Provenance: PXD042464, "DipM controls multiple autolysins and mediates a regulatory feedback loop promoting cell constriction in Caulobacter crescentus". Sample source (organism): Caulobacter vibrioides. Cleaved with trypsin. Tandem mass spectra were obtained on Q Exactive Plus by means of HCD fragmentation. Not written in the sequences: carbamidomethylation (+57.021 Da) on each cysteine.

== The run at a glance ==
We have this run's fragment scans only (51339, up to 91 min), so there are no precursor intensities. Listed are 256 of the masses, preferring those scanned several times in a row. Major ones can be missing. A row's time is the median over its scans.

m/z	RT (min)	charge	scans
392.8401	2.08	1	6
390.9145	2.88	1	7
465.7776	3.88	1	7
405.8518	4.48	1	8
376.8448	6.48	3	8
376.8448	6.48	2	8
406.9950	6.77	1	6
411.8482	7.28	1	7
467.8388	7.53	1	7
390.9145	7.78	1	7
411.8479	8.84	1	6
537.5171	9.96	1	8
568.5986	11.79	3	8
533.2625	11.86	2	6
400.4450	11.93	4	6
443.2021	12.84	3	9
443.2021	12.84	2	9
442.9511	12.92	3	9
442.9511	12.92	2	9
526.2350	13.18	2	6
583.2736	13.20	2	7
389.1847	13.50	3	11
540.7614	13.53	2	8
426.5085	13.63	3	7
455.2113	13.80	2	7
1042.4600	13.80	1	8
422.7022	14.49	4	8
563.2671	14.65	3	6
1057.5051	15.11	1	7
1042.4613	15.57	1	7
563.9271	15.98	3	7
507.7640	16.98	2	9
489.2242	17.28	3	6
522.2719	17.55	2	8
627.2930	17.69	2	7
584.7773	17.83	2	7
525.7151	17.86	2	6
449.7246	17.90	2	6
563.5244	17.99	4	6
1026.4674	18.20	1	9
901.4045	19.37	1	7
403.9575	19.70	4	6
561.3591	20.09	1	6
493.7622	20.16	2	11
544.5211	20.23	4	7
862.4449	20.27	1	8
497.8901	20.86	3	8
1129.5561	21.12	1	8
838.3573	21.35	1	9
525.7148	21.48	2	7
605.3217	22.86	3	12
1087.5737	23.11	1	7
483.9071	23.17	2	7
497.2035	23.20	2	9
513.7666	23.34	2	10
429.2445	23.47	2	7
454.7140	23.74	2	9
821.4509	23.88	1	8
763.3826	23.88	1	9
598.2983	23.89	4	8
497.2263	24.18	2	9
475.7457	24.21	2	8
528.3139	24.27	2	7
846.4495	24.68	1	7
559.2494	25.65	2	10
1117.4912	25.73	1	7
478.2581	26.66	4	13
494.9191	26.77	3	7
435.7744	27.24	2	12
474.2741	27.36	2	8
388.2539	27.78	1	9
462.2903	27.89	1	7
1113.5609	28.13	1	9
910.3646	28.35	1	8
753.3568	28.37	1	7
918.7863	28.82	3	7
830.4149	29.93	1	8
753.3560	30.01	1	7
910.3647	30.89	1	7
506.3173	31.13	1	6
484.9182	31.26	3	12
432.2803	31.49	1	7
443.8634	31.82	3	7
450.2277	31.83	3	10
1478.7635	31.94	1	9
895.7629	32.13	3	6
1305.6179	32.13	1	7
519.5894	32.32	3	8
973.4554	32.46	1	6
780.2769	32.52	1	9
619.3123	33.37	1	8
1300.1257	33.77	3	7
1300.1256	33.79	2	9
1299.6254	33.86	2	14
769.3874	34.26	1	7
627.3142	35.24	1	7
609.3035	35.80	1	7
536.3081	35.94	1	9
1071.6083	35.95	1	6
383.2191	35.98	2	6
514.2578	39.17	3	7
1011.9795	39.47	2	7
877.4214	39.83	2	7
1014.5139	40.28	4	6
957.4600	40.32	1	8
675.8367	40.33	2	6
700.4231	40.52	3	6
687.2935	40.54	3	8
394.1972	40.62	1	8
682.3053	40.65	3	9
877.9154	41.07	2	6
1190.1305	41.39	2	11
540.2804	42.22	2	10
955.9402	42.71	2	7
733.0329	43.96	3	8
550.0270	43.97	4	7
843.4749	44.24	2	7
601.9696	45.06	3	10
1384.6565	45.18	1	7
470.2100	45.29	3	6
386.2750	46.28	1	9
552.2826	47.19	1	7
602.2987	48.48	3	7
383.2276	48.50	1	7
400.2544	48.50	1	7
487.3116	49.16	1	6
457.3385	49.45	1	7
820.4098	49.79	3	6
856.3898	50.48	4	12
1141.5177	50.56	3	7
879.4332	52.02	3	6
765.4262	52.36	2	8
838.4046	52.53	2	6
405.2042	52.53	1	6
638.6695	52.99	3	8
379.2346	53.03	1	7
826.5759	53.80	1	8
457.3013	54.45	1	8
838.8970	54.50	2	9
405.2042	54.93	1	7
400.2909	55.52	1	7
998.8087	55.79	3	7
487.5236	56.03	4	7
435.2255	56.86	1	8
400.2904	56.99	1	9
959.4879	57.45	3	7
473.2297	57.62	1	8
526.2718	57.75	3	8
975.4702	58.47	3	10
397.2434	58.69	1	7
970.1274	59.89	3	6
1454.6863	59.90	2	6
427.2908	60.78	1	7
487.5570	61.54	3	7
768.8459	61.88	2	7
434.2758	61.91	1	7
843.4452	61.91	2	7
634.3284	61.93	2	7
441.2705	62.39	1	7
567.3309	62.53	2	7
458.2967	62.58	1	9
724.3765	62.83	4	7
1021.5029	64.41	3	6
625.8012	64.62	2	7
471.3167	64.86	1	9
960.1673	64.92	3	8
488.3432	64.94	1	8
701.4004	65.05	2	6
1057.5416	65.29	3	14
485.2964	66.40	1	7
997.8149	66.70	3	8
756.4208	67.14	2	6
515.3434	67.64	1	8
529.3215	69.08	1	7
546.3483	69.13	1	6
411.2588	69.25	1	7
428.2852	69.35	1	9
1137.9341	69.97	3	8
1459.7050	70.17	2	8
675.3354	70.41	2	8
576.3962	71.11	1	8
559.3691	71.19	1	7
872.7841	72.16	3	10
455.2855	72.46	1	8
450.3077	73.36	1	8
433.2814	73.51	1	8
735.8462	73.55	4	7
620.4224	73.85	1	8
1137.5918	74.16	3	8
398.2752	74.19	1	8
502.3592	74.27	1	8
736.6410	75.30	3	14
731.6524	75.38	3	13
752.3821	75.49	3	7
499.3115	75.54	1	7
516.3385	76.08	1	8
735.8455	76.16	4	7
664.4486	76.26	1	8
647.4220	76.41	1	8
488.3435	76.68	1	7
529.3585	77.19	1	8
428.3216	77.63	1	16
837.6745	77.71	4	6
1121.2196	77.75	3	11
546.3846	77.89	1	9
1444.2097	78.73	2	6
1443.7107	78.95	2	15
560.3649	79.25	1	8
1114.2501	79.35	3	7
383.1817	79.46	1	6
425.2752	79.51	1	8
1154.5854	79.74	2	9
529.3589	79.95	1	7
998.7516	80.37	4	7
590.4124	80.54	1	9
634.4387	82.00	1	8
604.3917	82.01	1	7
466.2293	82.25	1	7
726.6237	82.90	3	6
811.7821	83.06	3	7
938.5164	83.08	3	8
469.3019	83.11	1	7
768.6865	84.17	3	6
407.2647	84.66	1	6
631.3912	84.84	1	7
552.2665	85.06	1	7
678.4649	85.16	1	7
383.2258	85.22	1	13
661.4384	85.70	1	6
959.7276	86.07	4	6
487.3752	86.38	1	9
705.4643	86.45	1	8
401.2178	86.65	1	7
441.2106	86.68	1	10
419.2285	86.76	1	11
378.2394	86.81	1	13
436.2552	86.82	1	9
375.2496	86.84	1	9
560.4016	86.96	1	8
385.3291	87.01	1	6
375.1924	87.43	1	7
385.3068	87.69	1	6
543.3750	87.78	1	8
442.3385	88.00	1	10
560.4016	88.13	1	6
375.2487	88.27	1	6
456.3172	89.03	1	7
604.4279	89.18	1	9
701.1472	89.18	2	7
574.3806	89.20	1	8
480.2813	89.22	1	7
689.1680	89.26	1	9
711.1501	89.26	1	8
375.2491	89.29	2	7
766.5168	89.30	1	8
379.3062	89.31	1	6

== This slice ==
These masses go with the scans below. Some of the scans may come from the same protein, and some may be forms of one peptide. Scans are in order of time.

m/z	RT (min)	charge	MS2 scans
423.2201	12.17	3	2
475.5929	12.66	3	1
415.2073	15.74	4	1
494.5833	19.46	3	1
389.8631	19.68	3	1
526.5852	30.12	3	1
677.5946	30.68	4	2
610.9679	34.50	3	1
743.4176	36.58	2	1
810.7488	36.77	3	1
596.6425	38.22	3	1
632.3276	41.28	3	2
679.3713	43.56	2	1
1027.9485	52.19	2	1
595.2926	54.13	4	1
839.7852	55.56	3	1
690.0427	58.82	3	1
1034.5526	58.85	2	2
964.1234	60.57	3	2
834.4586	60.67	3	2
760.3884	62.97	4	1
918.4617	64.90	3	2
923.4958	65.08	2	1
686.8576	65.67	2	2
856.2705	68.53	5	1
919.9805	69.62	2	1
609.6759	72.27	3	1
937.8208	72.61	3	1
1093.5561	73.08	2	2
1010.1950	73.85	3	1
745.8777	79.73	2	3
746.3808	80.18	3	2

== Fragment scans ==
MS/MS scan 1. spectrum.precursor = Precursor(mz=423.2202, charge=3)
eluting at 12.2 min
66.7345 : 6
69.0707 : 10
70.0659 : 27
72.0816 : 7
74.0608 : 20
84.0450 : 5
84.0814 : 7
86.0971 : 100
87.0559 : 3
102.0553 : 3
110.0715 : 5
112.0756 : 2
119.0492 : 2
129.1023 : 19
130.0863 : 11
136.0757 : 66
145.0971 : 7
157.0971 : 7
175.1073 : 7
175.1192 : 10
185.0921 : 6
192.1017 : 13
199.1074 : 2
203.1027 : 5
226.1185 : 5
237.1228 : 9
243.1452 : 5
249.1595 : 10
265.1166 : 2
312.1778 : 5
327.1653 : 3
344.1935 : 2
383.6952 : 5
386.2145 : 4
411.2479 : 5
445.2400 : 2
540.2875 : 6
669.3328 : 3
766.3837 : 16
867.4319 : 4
Peak labels: y(1)++ +K at 74.0608; y(3)++ +AA at 145.0971; y(6) +YWQ at 766.3837; y(6)++ at 383.6952; b(4) at 445.2400; y(1)-H2O at 129.1023; y(1)-NH3 at 130.0863; imm P at 70.0659; imm Q-NH3 at 84.0450; imm K-NH3 at 84.0814; imm L/I at 86.0971; imm Y at 136.0757
Shortlist:
1) IPYAGYWQAAK (80%)
From: Transcription-repair-coupling factor (mfd, A0A0H3C9F5), if the peptide is right

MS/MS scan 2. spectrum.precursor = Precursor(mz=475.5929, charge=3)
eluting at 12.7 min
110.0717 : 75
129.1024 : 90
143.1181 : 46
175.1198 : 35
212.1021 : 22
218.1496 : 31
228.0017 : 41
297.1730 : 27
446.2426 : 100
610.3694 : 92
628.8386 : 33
Peak labels: y(2) +AK at 218.1496; y(4) +PM at 446.2426; b(5) at 610.3694; y(1)-H2O at 129.1024; b(5)-NH3++ at 297.1730; int PN at 212.1021
Shortlist:
1) KRPIDPNASPMAK (90%)
From: Cell division protein FtsA (ftsA, A0A0H3C9K0)

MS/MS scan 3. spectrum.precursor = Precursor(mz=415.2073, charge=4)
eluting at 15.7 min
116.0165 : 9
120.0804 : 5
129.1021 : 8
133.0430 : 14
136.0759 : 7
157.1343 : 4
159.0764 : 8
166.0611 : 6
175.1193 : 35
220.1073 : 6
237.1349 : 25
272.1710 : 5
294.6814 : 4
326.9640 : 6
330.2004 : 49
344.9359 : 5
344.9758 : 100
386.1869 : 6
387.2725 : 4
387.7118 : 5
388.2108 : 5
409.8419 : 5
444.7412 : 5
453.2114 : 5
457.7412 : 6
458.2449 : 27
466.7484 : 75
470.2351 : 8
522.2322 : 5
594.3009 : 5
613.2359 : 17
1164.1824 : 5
Peak labels: y(1) +R at 175.1193; y(5)++ at 294.6814; y(6)++ +A at 330.2004; y(7)++ +D at 387.7118; y(9)++ +TG at 466.7484; b(2) +VH at 237.1349; b(4) +SE at 453.2114; b(5) +C at 613.2359; y(4)-NH3 at 458.2449; y(9)-H2O++ at 457.7412; y(11)-H2O++ at 594.3009; int TG at 159.0764; imm C(cam) at 133.0430
Shortlist:
1) VHSECLTGDALGSRR (99%)
From: Multifunctional fusion protein (ribA, A0A0H3C6U2)

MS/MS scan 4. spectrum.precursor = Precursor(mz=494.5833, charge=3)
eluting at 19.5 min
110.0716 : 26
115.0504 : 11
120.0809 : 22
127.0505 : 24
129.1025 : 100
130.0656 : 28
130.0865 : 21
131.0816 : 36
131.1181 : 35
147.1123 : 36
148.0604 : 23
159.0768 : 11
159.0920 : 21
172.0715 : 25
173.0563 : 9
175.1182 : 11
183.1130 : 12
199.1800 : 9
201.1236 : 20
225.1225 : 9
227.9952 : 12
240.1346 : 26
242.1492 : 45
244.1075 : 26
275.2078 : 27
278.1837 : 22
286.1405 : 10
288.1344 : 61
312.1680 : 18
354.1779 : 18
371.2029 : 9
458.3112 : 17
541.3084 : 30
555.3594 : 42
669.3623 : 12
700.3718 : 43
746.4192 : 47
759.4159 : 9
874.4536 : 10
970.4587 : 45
Peak labels: y(1) +K at 147.1123; y(5) at 541.3084; y(6) +Q at 669.3623; y(9) +GDE at 970.4587; b(2) +GG at 115.0504; b(3) +G at 172.0715; y(1)-H2O at 129.1025; y(1)-NH3 at 130.0865; int LGD at 286.1405; imm H at 110.0716
Shortlist:
1) GGGNLLGDEQSGHIK (90%)
From: Transcription-repair-coupling factor (mfd, A0A0H3C9F5)

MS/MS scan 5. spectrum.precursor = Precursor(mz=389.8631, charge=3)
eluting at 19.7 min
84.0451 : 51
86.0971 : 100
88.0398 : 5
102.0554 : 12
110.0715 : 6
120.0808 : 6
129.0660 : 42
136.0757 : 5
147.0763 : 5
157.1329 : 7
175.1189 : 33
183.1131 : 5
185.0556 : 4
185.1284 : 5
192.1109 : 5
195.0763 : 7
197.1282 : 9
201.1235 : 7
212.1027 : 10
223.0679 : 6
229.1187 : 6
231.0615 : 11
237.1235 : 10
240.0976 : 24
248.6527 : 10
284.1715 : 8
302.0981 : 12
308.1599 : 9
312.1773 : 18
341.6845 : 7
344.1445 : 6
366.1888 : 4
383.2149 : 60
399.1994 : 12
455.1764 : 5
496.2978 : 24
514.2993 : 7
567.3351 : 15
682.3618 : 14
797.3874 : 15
Peak labels: y(1) +R at 175.1189; y(2) +H at 312.1773; y(3) +A at 383.2149; y(3)++ at 192.1109; y(4) +L at 496.2978; y(4)++ at 248.6527; y(5) +A at 567.3351; y(5)++ at 284.1715; y(6) +D at 682.3618; y(6)++ at 341.6845; y(7) +D at 797.3874; y(7)++ at 399.1994; y(3)-NH3 at 366.1888; b(2)-H2O at 240.0976; a(1) at 102.0554; int AL-CO at 157.1329; int AL at 185.1284; int LD-CO at 201.1235; int LD at 229.1187; int DD at 231.0615; int DDA at 302.0981; int LDD at 344.1445; imm E-H2O at 84.0451; imm L/I at 86.0971; imm D at 88.0398; imm H at 110.0715
Shortlist:
1) EQLDDALAHR (99%)
From: LptE superfamily protein (CCNA_03866, A0A0H3CG81)

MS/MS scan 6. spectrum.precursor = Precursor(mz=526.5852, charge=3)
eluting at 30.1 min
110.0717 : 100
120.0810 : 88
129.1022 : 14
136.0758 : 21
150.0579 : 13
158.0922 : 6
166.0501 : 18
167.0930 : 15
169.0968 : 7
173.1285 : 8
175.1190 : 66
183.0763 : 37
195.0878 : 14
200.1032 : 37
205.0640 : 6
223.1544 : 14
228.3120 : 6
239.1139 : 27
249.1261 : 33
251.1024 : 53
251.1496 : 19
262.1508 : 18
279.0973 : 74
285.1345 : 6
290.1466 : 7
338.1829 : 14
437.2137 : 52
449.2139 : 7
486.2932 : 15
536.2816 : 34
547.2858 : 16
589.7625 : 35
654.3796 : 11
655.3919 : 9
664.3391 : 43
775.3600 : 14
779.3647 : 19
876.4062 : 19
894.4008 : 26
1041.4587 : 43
Peak labels: y(1) +R at 175.1190; y(2) +D at 290.1466; y(3) +F at 437.2137; y(4) +V at 536.2816; y(6) +GA at 664.3391; y(7) +D at 779.3647; y(8) +D at 894.4008; y(9) +F at 1041.4587; y(10)++ +H at 589.7625; b(2) +AQ at 200.1032; y(1)-NH3 at 158.0922; b(2)-NH3 at 183.0763; int TH at 239.1139; int HF at 285.1345; int VTH at 338.1829; imm H at 110.0717; imm F at 120.0810
Shortlist:
1) AQVTHFDDGAVFDR (99%)
From: ABC-type sulfate transport system, periplasmic component (CCNA_00288, A0A0H3C475)

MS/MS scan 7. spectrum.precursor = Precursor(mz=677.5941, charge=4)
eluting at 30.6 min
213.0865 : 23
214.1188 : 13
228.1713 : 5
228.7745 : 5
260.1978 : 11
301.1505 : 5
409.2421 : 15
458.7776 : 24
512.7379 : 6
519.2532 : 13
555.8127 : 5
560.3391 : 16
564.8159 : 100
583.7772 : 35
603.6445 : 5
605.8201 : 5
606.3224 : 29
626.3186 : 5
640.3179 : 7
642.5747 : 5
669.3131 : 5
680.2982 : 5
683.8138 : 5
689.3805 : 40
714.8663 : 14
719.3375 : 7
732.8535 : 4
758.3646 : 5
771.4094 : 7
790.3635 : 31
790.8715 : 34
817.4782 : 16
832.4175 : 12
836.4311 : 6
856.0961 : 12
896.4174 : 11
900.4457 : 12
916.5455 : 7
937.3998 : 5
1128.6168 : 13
Peak labels: y(2) +IK at 260.1978; y(6) at 560.3391; y(7) +E at 689.3805; y(8) +K at 817.4782; y(8)++ at 409.2421; y(9) +V at 916.5455; y(9)++ at 458.7776; y(11) +PD at 1128.6168; y(11)++ at 564.8159; y(14)++ +AND at 714.8663; y(15)++ +I at 771.4094; b(3) +AAA at 214.1188; b(4) +S at 301.1505; b(8) at 758.3646; b(10) +AA at 900.4457; b(11)++ +H at 519.2532; b(12)++ +E at 583.7772; b(13)++ +I at 640.3179; b(15)++ +AN at 732.8535; b(16)++ +D at 790.3635; b(18)++ +PD at 896.4174; y(11)-H2O++ at 555.8127; b(7)-NH3 at 626.3186; int DP at 213.0865; int VK at 228.1713; b(16)++ isotope at 790.8715
Shortlist:
1) AAASDVKDAAHEIANDPDVKEAGTAIK (99%)
From: Conserved cell surface protein (CCNA_00282, A0A0H3C471)

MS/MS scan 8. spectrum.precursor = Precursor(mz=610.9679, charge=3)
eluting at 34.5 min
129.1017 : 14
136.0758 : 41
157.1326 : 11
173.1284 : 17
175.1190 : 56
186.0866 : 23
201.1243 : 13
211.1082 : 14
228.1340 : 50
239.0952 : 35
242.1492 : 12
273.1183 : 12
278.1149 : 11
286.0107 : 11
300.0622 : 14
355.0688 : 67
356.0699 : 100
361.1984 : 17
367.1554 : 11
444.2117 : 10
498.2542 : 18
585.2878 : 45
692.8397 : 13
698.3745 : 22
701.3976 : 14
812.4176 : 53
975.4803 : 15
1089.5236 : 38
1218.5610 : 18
Peak labels: y(1) +R at 175.1190; y(2) +W at 361.1984; y(3) +H at 498.2542; y(4) +S at 585.2878; y(5) +L at 698.3745; y(6) +N at 812.4176; y(7) +Y at 975.4803; y(8) +N at 1089.5236; y(9) +E at 1218.5610; b(2) +VQ at 228.1340; b(2)-NH3 at 211.1082; int SL-CO at 173.1284; int QG at 186.0866; int SL at 201.1243; int GQS at 273.1183; int NY at 278.1149; int SLEN at 444.2117; imm Y at 136.0758
Shortlist:
1) VQGQSLENYNLSHWR (99%)
From: Putative acyl-CoA synthetase CCNA_01223 (CCNA_01223, A0A0H3C605)

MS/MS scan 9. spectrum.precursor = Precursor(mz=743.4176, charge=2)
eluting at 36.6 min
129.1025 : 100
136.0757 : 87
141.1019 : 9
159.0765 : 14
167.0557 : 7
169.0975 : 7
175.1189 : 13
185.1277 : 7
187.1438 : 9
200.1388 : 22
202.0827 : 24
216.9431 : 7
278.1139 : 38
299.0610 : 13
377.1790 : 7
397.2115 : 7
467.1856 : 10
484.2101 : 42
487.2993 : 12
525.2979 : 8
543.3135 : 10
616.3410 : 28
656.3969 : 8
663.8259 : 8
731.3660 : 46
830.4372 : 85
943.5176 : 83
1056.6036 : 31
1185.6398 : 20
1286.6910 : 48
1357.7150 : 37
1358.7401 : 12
Peak labels: y(1) +R at 175.1189; y(5) at 487.2993; y(6) +E at 616.3410; y(7) +D at 731.3660; y(8) +V at 830.4372; y(9) +L at 943.5176; y(10) +L at 1056.6036; y(11) +E at 1185.6398; y(12) +T at 1286.6910; y(13) +A at 1357.7150; b(2) +KA at 200.1388; b(5) +TEL at 543.3135; b(6) +L at 656.3969; b(5)-H2O at 525.2979
Shortlist:
1) KATELLVDEVAAAR (99%)
From: Multifunctional fusion protein (ribA, A0A0H3C6U2)

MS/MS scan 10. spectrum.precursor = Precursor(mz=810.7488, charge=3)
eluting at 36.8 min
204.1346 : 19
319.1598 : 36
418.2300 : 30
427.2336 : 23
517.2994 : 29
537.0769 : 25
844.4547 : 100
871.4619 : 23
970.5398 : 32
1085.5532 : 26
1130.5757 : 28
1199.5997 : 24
Peak labels: y(2) +GK at 204.1346; y(3) +D at 319.1598; y(4) +V at 418.2300; y(5) +V at 517.2994; y(8) +PMV at 844.4547; y(11) +TGQ at 1130.5757; b(9) at 871.4619; b(10) +V at 970.5398; b(11) +D at 1085.5532; b(12) +N at 1199.5997; b(9)-H2O++ at 427.2336
Shortlist:
1) GRTEGVVTAVDNTTGQPMVVVDGK (90%)
From: Basal-body rod modification protein FlgD (flgD, A0A0H3C6U8)

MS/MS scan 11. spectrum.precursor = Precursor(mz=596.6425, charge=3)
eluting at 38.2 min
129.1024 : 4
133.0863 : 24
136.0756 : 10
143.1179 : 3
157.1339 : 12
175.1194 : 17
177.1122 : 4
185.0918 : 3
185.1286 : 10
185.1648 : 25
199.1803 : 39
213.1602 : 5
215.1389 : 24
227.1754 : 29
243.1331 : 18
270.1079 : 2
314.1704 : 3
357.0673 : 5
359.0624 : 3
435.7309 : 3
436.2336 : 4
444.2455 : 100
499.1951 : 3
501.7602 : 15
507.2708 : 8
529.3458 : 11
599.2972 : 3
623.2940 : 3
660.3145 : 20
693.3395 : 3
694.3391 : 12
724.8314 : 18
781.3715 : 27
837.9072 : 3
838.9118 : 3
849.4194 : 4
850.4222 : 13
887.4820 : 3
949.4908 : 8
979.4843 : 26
Peak labels: y(1) +R at 175.1194; y(7) at 887.4820; y(7)++ at 444.2455; y(8)++ +D at 501.7602; y(11)++ +AMD at 660.3145; y(12)++ +E at 724.8314; y(13)++ +L at 781.3715; y(14)++ +L at 837.9072; b(2) +IL at 227.1754; y(7)-NH3++ at 435.7309; a(2) at 199.1803; int LE-CO at 215.1389; int LE at 243.1331; int LEA at 314.1704; imm Y at 136.0756
Shortlist:
1) ILLEAMDDPYQRPAR (99%)
From: Uncharacterized protein (CCNA_01660, A0A0H3C752)

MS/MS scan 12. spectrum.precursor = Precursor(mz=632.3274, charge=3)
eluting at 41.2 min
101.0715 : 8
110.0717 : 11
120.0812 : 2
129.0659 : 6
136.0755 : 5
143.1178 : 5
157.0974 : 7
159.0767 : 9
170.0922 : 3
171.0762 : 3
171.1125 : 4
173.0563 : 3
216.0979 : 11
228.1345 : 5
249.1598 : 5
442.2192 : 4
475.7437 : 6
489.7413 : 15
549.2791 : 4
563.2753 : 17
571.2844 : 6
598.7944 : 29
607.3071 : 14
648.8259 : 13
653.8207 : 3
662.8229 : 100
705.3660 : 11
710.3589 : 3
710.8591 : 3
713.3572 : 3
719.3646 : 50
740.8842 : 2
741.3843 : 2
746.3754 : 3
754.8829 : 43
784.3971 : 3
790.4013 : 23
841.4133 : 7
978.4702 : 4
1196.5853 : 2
Peak labels: nothing assigned
Shortlist: unassigned

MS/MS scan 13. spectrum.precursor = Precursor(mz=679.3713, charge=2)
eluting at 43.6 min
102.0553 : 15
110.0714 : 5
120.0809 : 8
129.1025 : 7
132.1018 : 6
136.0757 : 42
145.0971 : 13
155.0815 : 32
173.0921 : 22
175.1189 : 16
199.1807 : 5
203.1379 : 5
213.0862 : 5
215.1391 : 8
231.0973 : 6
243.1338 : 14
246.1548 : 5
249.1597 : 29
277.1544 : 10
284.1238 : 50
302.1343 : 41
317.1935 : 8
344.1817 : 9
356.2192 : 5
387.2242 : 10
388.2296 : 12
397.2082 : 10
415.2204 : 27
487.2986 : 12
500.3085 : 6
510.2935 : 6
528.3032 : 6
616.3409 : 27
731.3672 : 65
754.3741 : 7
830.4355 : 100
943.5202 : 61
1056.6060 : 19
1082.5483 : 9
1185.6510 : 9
Compared with scan 9, the neutral mass is about 128.09 Da lighter. Recurring here: that scan's y(1), y(5), y(6), y(7), y(8), y(9), y(10) and y(11). Shifted by that mass: that scan's b(5) to 415.2204 (b(4) here), b(6) to 528.3032 (b(5) here).
Peak labels: y(1) +R at 175.1189; y(2) +A at 246.1548; y(3) +A at 317.1935; y(4) +A at 388.2296; y(5) +V at 487.2986; y(6) +E at 616.3409; y(7) +D at 731.3672; y(8) +V at 830.4355; y(9) +L at 943.5202; y(10) +L at 1056.6060; y(11) +E at 1185.6510; b(2) +AT at 173.0921; b(3) +E at 302.1343; b(4) +L at 415.2204; b(5) +L at 528.3032; b(2)-H2O at 155.0815; b(3)-H2O at 284.1238; b(4)-H2O at 397.2082; b(5)-H2O at 510.2935; a(2) at 145.0971; a(4) at 387.2242; a(5) at 500.3085; int TE-H2O at 213.0862; int EL-CO at 215.1391; int TE at 231.0973; int EL at 243.1338; int TEL at 344.1817; int ELL at 356.2192; imm E at 102.0553
Shortlist:
1) ATELLVDEVAAAR (99%)
From: Multifunctional fusion protein (ribA, A0A0H3C6U2)

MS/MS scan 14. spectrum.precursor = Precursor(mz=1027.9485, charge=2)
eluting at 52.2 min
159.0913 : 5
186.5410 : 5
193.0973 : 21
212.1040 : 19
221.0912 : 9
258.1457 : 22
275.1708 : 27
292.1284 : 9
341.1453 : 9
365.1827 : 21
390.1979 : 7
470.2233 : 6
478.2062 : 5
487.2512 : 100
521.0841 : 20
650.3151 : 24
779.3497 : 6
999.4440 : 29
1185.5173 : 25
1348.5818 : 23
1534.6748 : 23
Peak labels: y(2) +QK at 275.1708; y(3) +D at 390.1979; y(4) +P at 487.2512; y(5) +Y at 650.3151; y(6) +E at 779.3497; y(8) +GY at 999.4440; y(9) +W at 1185.5173; y(10) +Y at 1348.5818; y(11) +W at 1534.6748; y(2)-NH3 at 258.1457; y(4)-NH3 at 470.2233; b(3)-H2O at 212.1040; int GY-CO at 193.0973; int GY at 221.0912; int YQ at 292.1284; int PDQ at 341.1453; int YQW at 478.2062; imm W at 159.0913
Shortlist:
1) ATGYQWYWGYEYPDQK (99%)
From: Cytochrome c oxidase subunit 2 (coxB, A0A0H3CF54)

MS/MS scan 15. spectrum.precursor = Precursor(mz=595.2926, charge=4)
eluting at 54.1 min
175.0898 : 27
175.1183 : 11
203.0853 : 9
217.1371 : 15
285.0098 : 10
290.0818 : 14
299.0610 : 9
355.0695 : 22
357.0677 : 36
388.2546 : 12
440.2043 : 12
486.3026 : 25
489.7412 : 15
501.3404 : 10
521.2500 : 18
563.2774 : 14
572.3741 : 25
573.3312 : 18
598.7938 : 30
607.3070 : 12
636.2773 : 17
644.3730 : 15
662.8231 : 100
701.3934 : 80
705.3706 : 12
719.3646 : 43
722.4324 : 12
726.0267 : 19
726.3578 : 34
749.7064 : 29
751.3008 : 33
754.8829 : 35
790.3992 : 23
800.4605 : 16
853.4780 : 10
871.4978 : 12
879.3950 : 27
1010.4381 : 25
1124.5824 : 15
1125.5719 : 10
Peak labels: y(1) +R at 175.1183; y(5) at 521.2500; y(6) +D at 636.2773; y(7) +D at 751.3008; y(8) +K at 879.3950; y(8)++ at 440.2043; y(9) +M at 1010.4381; y(20)+++ at 726.0267; y(21)+++ +A at 749.7064; b(2) +MA at 203.0853; b(9) at 853.4780; a(2) at 175.0898; y(20)+++ isotope at 726.3578
Shortlist:
1) MAGLRPAGVICEIMKDDGSMAR (90%)
From: Multifunctional fusion protein (ribA, A0A0H3C6U2)
Probably mixed in: LRDADAAAGHFAQIAAVGASPITR [z=4] - y(4) at 486.3026; y(5) at 573.3312; y(6) at 644.3730; y(7) at 701.3934; y(8) at 800.4605; y(9) at 871.4978

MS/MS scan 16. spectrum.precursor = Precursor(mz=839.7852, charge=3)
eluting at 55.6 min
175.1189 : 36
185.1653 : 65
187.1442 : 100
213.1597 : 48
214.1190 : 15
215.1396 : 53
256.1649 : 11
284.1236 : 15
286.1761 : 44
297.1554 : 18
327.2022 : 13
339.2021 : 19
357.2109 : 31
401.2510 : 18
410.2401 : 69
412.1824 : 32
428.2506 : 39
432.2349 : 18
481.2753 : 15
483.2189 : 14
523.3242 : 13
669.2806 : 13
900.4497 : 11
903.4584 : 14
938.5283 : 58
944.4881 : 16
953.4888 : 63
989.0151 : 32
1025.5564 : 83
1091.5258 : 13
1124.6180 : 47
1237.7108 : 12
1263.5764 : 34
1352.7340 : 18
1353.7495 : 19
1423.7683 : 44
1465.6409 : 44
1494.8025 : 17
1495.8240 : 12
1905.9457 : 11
Peak labels: y(1) +R at 175.1189; y(3) +P(ox)L at 401.2510; y(8) at 938.5283; y(9) +S at 1025.5564; y(10) +V at 1124.6180; y(11) +L at 1237.7108; y(12) +D at 1352.7340; y(13) +A at 1423.7683; y(14) +A at 1494.8025; y(18)++ at 953.4888; y(19)++ +A at 989.0151; b(2) +TI at 215.1396; b(3) +A at 286.1761; b(4) +A at 357.2109; b(5) +A at 428.2506; y(18)-H2O++ at 944.4881; b(4)-H2O at 339.2021; b(5)-H2O at 410.2401; b(6)-H2O at 523.3242; a(2) at 187.1442; int LV-CO at 185.1653; int LV at 213.1597; int AAA at 214.1190; int IAA at 256.1649; int APD at 284.1236; int IAAA at 327.2022; int PDAQ at 412.1824; int PDAQA at 483.2189
Shortlist:
1) TIAAAIAPDAQAADLVSPGHVFP(ox)LR (55%)
2) TIAAAIAPDAQAADLVSP(ox)GHVFPLR (15%)
From: Multifunctional fusion protein (ribA, A0A0H3C6U2), if the peptide is right

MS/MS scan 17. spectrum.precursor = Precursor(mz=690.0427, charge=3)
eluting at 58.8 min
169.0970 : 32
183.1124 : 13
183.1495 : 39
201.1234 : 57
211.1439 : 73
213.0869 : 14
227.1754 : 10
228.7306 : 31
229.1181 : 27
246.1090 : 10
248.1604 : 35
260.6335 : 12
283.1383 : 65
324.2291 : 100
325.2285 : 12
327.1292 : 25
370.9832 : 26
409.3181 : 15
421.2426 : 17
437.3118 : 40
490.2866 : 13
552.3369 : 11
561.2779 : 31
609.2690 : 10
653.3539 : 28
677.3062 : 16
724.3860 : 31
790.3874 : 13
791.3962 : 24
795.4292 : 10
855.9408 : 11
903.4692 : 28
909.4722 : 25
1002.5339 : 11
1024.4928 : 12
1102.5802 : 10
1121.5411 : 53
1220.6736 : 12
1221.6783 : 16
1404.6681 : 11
Peak labels: y(2) +TK at 248.1604; y(4) +LE at 490.2866; y(5) +Y at 653.3539; y(6) +A at 724.3860; y(7) +A at 795.4292; y(8) +N at 909.4722; y(9) +D at 1024.4928; y(10) +P at 1121.5411; y(10)++ at 561.2779; b(2) +EV at 229.1181; b(5) +PLL at 552.3369; b(4)-H2O at 421.2426; a(2) at 201.1234; int PAN at 283.1383; int PLL at 324.2291; int NPD at 327.1292; int PLLI at 437.3118
Shortlist:
1) EVPLLIPANPDNAAYLETK (90%)
From: Multifunctional fusion protein (ribA, A0A0H3C6U2)

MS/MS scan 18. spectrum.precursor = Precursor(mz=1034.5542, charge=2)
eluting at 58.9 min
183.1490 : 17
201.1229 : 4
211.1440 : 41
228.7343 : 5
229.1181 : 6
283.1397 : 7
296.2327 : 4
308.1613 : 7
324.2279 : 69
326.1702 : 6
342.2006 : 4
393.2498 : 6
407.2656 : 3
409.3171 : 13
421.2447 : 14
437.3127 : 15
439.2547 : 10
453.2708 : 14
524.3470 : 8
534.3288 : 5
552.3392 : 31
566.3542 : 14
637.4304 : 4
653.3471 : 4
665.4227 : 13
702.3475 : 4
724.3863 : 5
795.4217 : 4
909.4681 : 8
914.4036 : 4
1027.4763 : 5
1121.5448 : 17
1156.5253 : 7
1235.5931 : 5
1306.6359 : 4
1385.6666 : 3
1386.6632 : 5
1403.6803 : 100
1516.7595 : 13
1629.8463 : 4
Same neutral mass as scan 17, in a different charge state and at about the same time. Shared peaks include that scan's b(2), b(5), y(5), y(6), y(7), y(8) and y(10).
Peak labels: y(5) at 653.3471; y(6) +A at 724.3863; y(7) +A at 795.4217; y(8) +N at 909.4681; y(10) +PD at 1121.5448; y(11) +N at 1235.5931; y(12) +A at 1306.6359; y(13) +P at 1403.6803; y(13)++ at 702.3475; y(14) +I at 1516.7595; y(15) +L at 1629.8463; b(2) +EV at 229.1181; b(3) +P at 326.1702; b(4) +L at 439.2547; b(5) +L at 552.3392; b(6) +I at 665.4227; y(13)-H2O at 1385.6666; y(13)-NH3 at 1386.6632; b(3)-H2O at 308.1613; b(4)-H2O at 421.2447; b(5)-H2O at 534.3288; a(2) at 201.1229; a(5) at 524.3470; a(6) at 637.4304; int PL-CO at 183.1490; int PL at 211.1440; int PAN at 283.1397; int PLL at 324.2279; int PLLI at 437.3127
Shortlist:
1) EVPLLIPANPDNAAYLETK (99%)
From: Multifunctional fusion protein (ribA, A0A0H3C6U2)

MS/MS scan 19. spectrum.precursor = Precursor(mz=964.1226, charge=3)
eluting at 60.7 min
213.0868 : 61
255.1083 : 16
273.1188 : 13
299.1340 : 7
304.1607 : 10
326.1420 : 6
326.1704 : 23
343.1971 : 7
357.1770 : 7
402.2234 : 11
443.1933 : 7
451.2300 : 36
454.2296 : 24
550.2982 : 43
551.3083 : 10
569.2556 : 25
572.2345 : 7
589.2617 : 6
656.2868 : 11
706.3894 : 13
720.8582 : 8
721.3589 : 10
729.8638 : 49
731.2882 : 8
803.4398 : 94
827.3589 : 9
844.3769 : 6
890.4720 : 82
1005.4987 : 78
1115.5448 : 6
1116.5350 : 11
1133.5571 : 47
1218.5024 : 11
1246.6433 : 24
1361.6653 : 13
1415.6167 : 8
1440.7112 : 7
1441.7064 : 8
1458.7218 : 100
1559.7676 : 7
Peak labels: nothing assigned
Shortlist: unknown

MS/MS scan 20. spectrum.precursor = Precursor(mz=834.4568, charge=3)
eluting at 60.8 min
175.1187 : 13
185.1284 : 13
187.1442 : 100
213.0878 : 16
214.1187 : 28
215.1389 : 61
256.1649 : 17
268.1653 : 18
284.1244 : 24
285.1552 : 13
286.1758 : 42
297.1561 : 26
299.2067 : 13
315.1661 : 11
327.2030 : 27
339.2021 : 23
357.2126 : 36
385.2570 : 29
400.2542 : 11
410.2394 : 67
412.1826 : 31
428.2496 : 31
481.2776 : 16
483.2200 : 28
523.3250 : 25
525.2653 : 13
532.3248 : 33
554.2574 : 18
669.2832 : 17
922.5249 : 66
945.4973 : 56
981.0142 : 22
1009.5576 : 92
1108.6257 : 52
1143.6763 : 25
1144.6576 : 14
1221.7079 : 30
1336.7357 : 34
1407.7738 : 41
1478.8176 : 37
Peak labels: y(1) +R at 175.1187; y(3) +PL at 385.2570; y(4) +F at 532.3248; y(8) at 922.5249; y(9) +S at 1009.5576; y(10) +V at 1108.6257; y(11) +L at 1221.7079; y(12) +D at 1336.7357; y(13) +A at 1407.7738; y(14) +A at 1478.8176; y(18)++ at 945.4973; y(19)++ +A at 981.0142; b(2) +TI at 215.1389; b(3) +A at 286.1758; b(4) +A at 357.2126; b(5) +A at 428.2496; b(3)-H2O at 268.1653; b(4)-H2O at 339.2021; b(5)-H2O at 410.2394; b(6)-H2O at 523.3250; a(2) at 187.1442; a(5) at 400.2542; int IA at 185.1284; int PD at 213.0878; int AAA at 214.1187; int IAA at 256.1649; int APD at 284.1244; int IAAA at 327.2030; int PDAQ at 412.1826; int PDAQA at 483.2200; int PDAQAA at 554.2574
Shortlist:
1) TIAAAIAPDAQAADLVSPGHVFPLR (99%)
From: Multifunctional fusion protein (ribA, A0A0H3C6U2)

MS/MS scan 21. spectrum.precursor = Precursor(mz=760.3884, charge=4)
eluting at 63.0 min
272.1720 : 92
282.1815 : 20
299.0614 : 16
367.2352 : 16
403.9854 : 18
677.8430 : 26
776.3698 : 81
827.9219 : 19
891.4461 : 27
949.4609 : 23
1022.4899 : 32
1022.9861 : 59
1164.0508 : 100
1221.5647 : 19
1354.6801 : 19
Peak labels: y(2) +PR at 272.1720; y(11) at 1354.6801; y(11)++ at 677.8430; y(15)++ at 891.4461; y(17)++ +FD at 1022.4899; y(19)++ +PW at 1164.0508; y(19)+++ at 776.3698; y(20)++ +D at 1221.5647; b(4)-H2O at 367.2352; y(17)++ isotope at 1022.9861
Shortlist:
1) LAVTVIDPWFDEALNPEEKYHAVEPR (60%)
From: S-adenosylmethionine-dependent methyltransferase (CCNA_00065, A0A0H3C5V4), if the peptide is right

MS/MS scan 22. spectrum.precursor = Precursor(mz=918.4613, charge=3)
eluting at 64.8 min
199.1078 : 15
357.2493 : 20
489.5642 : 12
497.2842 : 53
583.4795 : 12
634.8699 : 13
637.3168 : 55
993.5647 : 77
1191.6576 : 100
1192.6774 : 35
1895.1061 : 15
Peak labels: y(3) +PLK at 357.2493; y(9) at 993.5647; y(9)++ at 497.2842; y(11) +PT at 1191.6576; int PT at 199.1078; int PPVVED at 637.3168
Shortlist:
1) FKFTFDDGQYEALPTPPVVEDPLK (60%)
From: Acetyl-coenzyme A carboxylase carboxyl transferase subunit beta (accD, B8H660), if the peptide is right

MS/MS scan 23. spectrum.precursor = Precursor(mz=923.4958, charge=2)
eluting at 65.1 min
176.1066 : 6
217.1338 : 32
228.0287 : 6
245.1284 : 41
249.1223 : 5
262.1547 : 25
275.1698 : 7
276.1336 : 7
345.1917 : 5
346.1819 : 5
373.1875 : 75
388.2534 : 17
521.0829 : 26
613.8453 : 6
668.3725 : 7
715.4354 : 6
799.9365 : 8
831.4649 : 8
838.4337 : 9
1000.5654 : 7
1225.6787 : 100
Peak labels: y(3) +GAK at 275.1698; y(4) +L at 388.2534; y(7) +VID at 715.4354; y(10) +GLD at 1000.5654; y(12) +PQ at 1225.6787; b(2) +FT at 249.1223; b(3) +P at 346.1819; y(13)-H2O++ at 668.3725; int PFQ at 373.1875
Shortlist:
1) FTPFQPQGLDVIDLGAK (90%)
From: Transcription-repair-coupling factor (mfd, A0A0H3C9F5)

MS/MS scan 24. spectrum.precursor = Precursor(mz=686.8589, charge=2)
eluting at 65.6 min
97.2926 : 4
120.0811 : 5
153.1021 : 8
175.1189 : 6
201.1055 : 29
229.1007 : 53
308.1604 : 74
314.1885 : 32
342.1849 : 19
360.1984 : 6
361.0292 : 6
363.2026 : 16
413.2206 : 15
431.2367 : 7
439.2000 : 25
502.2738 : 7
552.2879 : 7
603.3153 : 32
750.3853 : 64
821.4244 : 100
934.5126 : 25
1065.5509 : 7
Peak labels: y(1) +R at 175.1189; y(4) +GGA at 360.1984; y(5) +A at 431.2367; y(6) +A at 502.2738; y(7) +T at 603.3153; y(8) +F at 750.3853; y(9) +A at 821.4244; y(10) +I at 934.5126; y(11) +M at 1065.5509; b(3) +(pyro)-QVP at 308.1604; b(4) +M at 439.2000; b(5) +I at 552.2879; int PM-CO at 201.1055; int PM at 229.1007; int PMI at 342.1849; int PMIA at 413.2206; imm F at 120.0811
Shortlist:
1) (pyro)-QVPMIAFTAAGGAR (99%)
From: Acetyl-coenzyme A carboxylase carboxyl transferase subunit beta (accD, B8H660)

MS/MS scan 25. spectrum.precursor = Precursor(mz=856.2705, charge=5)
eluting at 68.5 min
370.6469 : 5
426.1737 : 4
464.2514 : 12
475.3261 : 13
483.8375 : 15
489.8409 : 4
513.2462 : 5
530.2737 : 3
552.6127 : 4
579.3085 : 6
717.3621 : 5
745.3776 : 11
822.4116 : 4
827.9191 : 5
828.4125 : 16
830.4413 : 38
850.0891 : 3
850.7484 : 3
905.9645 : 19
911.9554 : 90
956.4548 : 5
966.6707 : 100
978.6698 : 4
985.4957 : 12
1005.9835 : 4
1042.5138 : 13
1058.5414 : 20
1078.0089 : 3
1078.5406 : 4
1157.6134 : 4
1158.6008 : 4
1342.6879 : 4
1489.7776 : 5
Peak labels: nothing assigned
Shortlist: not identified

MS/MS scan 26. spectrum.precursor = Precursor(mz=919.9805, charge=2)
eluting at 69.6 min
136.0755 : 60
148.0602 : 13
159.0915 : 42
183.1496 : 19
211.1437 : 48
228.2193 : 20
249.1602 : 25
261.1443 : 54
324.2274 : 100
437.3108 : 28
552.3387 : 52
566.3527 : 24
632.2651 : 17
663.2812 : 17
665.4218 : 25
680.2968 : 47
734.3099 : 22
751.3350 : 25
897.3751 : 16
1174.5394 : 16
Compared with scan 18, this peptide measures about 229.15 Da lighter. Shared peaks include that scan's b(5) and b(6). Shifted by that mass: that scan's y(13) to 1174.5394 (y(11) here).
Peak labels: y(1) +E at 148.0602; y(2) +L at 261.1443; y(11) at 1174.5394; b(5) at 552.3387; b(6) +I at 665.4218; int PLL at 324.2274; int PLLI at 437.3108; int PDNAAY at 632.2651; imm Y at 136.0755
Shortlist:
1) EVPLLIPANPDNAAYLE (90%)
From: Multifunctional fusion protein (ribA, A0A0H3C6U2)

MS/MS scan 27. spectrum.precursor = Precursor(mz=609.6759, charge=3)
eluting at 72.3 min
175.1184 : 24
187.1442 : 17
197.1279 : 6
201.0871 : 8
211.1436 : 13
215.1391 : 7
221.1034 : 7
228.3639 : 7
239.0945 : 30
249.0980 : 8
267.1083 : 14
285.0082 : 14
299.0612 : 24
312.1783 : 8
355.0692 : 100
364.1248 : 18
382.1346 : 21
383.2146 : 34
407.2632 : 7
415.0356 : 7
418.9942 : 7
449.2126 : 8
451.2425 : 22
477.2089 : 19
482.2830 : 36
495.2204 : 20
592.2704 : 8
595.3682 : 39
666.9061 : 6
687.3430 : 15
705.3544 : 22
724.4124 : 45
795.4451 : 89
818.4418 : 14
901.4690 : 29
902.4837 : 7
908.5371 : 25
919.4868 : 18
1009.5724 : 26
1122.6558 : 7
Peak labels: y(1) +R at 175.1184; y(2) +H at 312.1783; y(3) +A at 383.2146; y(4) +V at 482.2830; y(5) +L at 595.3682; y(6) +E at 724.4124; y(7) +A at 795.4451; y(8) +I at 908.5371; y(9) +T at 1009.5724; y(10) +L at 1122.6558; y(12)++ +PL at 666.9061; b(2) +EH at 267.1083; b(3) +D at 382.1346; b(4) +L at 495.2204; b(5) +P at 592.2704; b(6) +L at 705.3544; b(7) +L at 818.4418; b(8) +T at 919.4868; b(2)-H2O at 249.0980; b(3)-H2O at 364.1248; b(4)-H2O at 477.2089; b(6)-H2O at 687.3430; b(8)-H2O at 901.4690; b(8)-H2O++ at 451.2425; int LT-CO at 187.1442; int LT-H2O at 197.1279; int AE at 201.0871; int LP at 211.1436; int LT at 215.1391
Shortlist:
1) EHDLPLLTIAELVAHR (99%)
From: Multifunctional fusion protein (ribA, A0A0H3C6U2)

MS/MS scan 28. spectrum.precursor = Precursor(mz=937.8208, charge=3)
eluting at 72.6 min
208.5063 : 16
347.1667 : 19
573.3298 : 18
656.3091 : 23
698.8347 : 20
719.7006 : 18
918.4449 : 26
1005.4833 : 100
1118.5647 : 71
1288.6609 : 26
Peak labels: y(3) +GDR at 347.1667; y(5) +IL at 573.3298; y(8) +ETD at 918.4449; y(9) +S at 1005.4833; y(10) +I at 1118.5647; y(12) +AV at 1288.6609
Shortlist:
1) VVLPLDHGFETDSLAVISETDILGDR (60%)
From: Transcription-repair-coupling factor (mfd, A0A0H3C9F5), if the peptide is right

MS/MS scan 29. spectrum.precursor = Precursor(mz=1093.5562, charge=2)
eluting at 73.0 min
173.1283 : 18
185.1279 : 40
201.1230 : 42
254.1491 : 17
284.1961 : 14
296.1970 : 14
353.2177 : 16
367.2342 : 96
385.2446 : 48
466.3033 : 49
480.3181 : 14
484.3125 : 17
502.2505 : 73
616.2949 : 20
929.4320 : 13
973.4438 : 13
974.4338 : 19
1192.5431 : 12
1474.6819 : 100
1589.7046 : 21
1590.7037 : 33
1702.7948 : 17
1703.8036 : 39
Peak labels: y(4) at 502.2505; y(5) +N at 616.2949; y(12) at 1474.6819; y(13) +D at 1589.7046; y(14) +I at 1702.7948; b(2) +LA at 185.1279; b(3) +V at 284.1961; b(4) +T at 385.2446; b(5) +V at 484.3125; b(4)-H2O at 367.2342; b(5)-H2O at 466.3033; int VT-CO at 173.1283; int VT at 201.1230; y(13) isotope at 1590.7037
Shortlist:
1) LAVTVIDPWFDEALNPEEK (90%)
From: S-adenosylmethionine-dependent methyltransferase (CCNA_00065, A0A0H3C5V4)

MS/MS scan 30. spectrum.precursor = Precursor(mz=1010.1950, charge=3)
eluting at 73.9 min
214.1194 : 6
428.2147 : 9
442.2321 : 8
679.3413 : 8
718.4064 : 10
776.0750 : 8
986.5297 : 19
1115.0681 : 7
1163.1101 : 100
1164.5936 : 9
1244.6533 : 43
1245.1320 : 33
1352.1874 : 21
Peak labels: y(6) at 718.4064; y(21)++ at 1163.1101; y(22)++ +Y at 1244.6533; b(3) +GGV at 214.1194; b(5) +ID at 442.2321
Shortlist:
1) GGVIDVYPPAAEEPVRLDLFGDTLESIR (60%)
From: Transcription-repair-coupling factor (mfd, A0A0H3C9F5), if the peptide is right

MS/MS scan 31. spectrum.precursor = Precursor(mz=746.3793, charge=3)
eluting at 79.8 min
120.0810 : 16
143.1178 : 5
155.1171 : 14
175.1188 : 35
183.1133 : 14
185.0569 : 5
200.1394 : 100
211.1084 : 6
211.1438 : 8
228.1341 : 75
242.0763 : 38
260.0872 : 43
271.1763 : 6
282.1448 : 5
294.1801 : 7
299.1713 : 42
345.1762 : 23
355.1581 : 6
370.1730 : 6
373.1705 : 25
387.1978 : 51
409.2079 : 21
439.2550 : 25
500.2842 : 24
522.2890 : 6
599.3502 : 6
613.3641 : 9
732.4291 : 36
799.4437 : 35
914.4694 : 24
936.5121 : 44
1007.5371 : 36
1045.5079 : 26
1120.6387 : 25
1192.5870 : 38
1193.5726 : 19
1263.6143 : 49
Peak labels: y(1) +R at 175.1188; y(3) +PD at 387.1978; y(4) +L at 500.2842; y(5) +L at 613.3641; y(6) +W at 799.4437; y(7) +D at 914.4694; y(8) +M at 1045.5079; y(9) +F at 1192.5870; y(10) +A at 1263.6143; y(3)-NH3 at 370.1730; a(2) at 143.1178; int NLA at 299.1713; int LLPD at 439.2550; imm F at 120.0810
Shortlist:
1) IGAYEGRNLAFMDWLLPDR (99%)
From: S-adenosylmethionine-dependent methyltransferase (CCNA_00065, A0A0H3C5V4)

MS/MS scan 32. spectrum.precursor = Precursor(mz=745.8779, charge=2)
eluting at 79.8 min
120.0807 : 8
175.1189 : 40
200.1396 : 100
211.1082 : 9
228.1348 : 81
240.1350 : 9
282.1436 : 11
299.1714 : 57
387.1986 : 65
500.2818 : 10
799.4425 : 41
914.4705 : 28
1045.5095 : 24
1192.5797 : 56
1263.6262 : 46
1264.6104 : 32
Relative to scan 31, the neutral mass is about 746.37 Da lighter. Recurring here: scan 31's y(1), y(3), y(4), y(6), y(7), y(8), y(9) and y(10).
Peak labels: y(1) +R at 175.1189; y(3) +PD at 387.1986; y(4) +L at 500.2818; y(6) +WL at 799.4425; y(7) +D at 914.4705; y(8) +M at 1045.5095; y(9) +F at 1192.5797; y(10) +A at 1263.6262; b(2) +NL at 228.1348; b(3) +A at 299.1714; b(2)-NH3 at 211.1082; b(3)-NH3 at 282.1436; a(2) at 200.1396; imm F at 120.0807
Shortlist:
1) NLAFMDWLLPDR (99%)
From: S-adenosylmethionine-dependent methyltransferase (CCNA_00065, A0A0H3C5V4)

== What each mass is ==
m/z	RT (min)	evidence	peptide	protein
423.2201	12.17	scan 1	IPYAGYWQAAK (uncertain)	mfd, if the peptide is right
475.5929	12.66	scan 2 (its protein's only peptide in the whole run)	KRPIDPNASPMAK	ftsA (rests on one peptide)
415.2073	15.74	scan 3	VHSECLTGDALGSRR	ribA
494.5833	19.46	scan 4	GGGNLLGDEQSGHIK	mfd
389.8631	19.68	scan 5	EQLDDALAHR	LptE superfamily protein (A0A0H3CG81)
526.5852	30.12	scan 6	AQVTHFDDGAVFDR	ABC-type sulfate transport system, periplasmic component (A0A0H3C475)
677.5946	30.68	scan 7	AAASDVKDAAHEIANDPDVKEAGTAIK	Conserved cell surface protein (A0A0H3C471)
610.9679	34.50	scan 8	VQGQSLENYNLSHWR	CCNA_01223
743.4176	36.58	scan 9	KATELLVDEVAAAR	ribA
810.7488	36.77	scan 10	GRTEGVVTAVDNTTGQPMVVVDGK	flgD
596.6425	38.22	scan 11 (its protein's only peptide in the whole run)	ILLEAMDDPYQRPAR	Uncharacterized protein (A0A0H3C752) (rests on one peptide)
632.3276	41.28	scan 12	unknown	-
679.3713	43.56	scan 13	ATELLVDEVAAAR	ribA
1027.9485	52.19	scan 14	ATGYQWYWGYEYPDQK	coxB
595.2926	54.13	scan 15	MAGLRPAGVICEIMKDDGSMAR	ribA
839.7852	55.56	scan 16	TIAAAIAPDAQAADLVSPGHVFP(ox)LR (uncertain)	ribA, if the peptide is right
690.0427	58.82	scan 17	EVPLLIPANPDNAAYLETK	ribA
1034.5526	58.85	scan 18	EVPLLIPANPDNAAYLETK	ribA
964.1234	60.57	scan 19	unknown	-
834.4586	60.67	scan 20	TIAAAIAPDAQAADLVSPGHVFPLR	ribA
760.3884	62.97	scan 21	LAVTVIDPWFDEALNPEEKYHAVEPR (uncertain)	S-adenosylmethionine-dependent methyltransferase (A0A0H3C5V4), if the peptide is right
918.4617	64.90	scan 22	FKFTFDDGQYEALPTPPVVEDPLK (uncertain)	accD, if the peptide is right
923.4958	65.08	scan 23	FTPFQPQGLDVIDLGAK	mfd
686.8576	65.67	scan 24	(pyro)-QVPMIAFTAAGGAR	accD
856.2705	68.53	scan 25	unknown	-
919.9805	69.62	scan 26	EVPLLIPANPDNAAYLE	ribA
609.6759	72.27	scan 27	EHDLPLLTIAELVAHR	ribA
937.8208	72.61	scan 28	VVLPLDHGFETDSLAVISETDILGDR (uncertain)	mfd, if the peptide is right
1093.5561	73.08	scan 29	LAVTVIDPWFDEALNPEEK	S-adenosylmethionine-dependent methyltransferase (A0A0H3C5V4)
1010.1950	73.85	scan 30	GGVIDVYPPAAEEPVRLDLFGDTLESIR (uncertain)	mfd, if the peptide is right
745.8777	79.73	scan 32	NLAFMDWLLPDR	S-adenosylmethionine-dependent methyltransferase (A0A0H3C5V4)
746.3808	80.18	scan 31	IGAYEGRNLAFMDWLLPDR	S-adenosylmethionine-dependent methyltransferase (A0A0H3C5V4)

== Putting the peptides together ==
- Scans 3, 9, 13, 15, 17, 18, 20, 26 and 27: 8 peptides of Multifunctional fusion protein (ribA, A0A0H3C6U2). These scans cover residues 105-129, 151-172, 182-211, 251-265 and 370-388 of its 400 residues. Scan 16 may belong here too.
- Scans 4 and 23: 2 peptides of Transcription-repair-coupling factor (mfd, A0A0H3C9F5). These scans cover residues 343-359 and 960-974 of its 1155 residues. Scans 1, 28 and 30 may belong here too.
- Scans 29, 31 and 32: 3 peptides of S-adenosylmethionine-dependent methyltransferase (CCNA_00065, A0A0H3C5V4). These scans cover residues 97-134 of its 257 residues. Scan 21 may belong here too.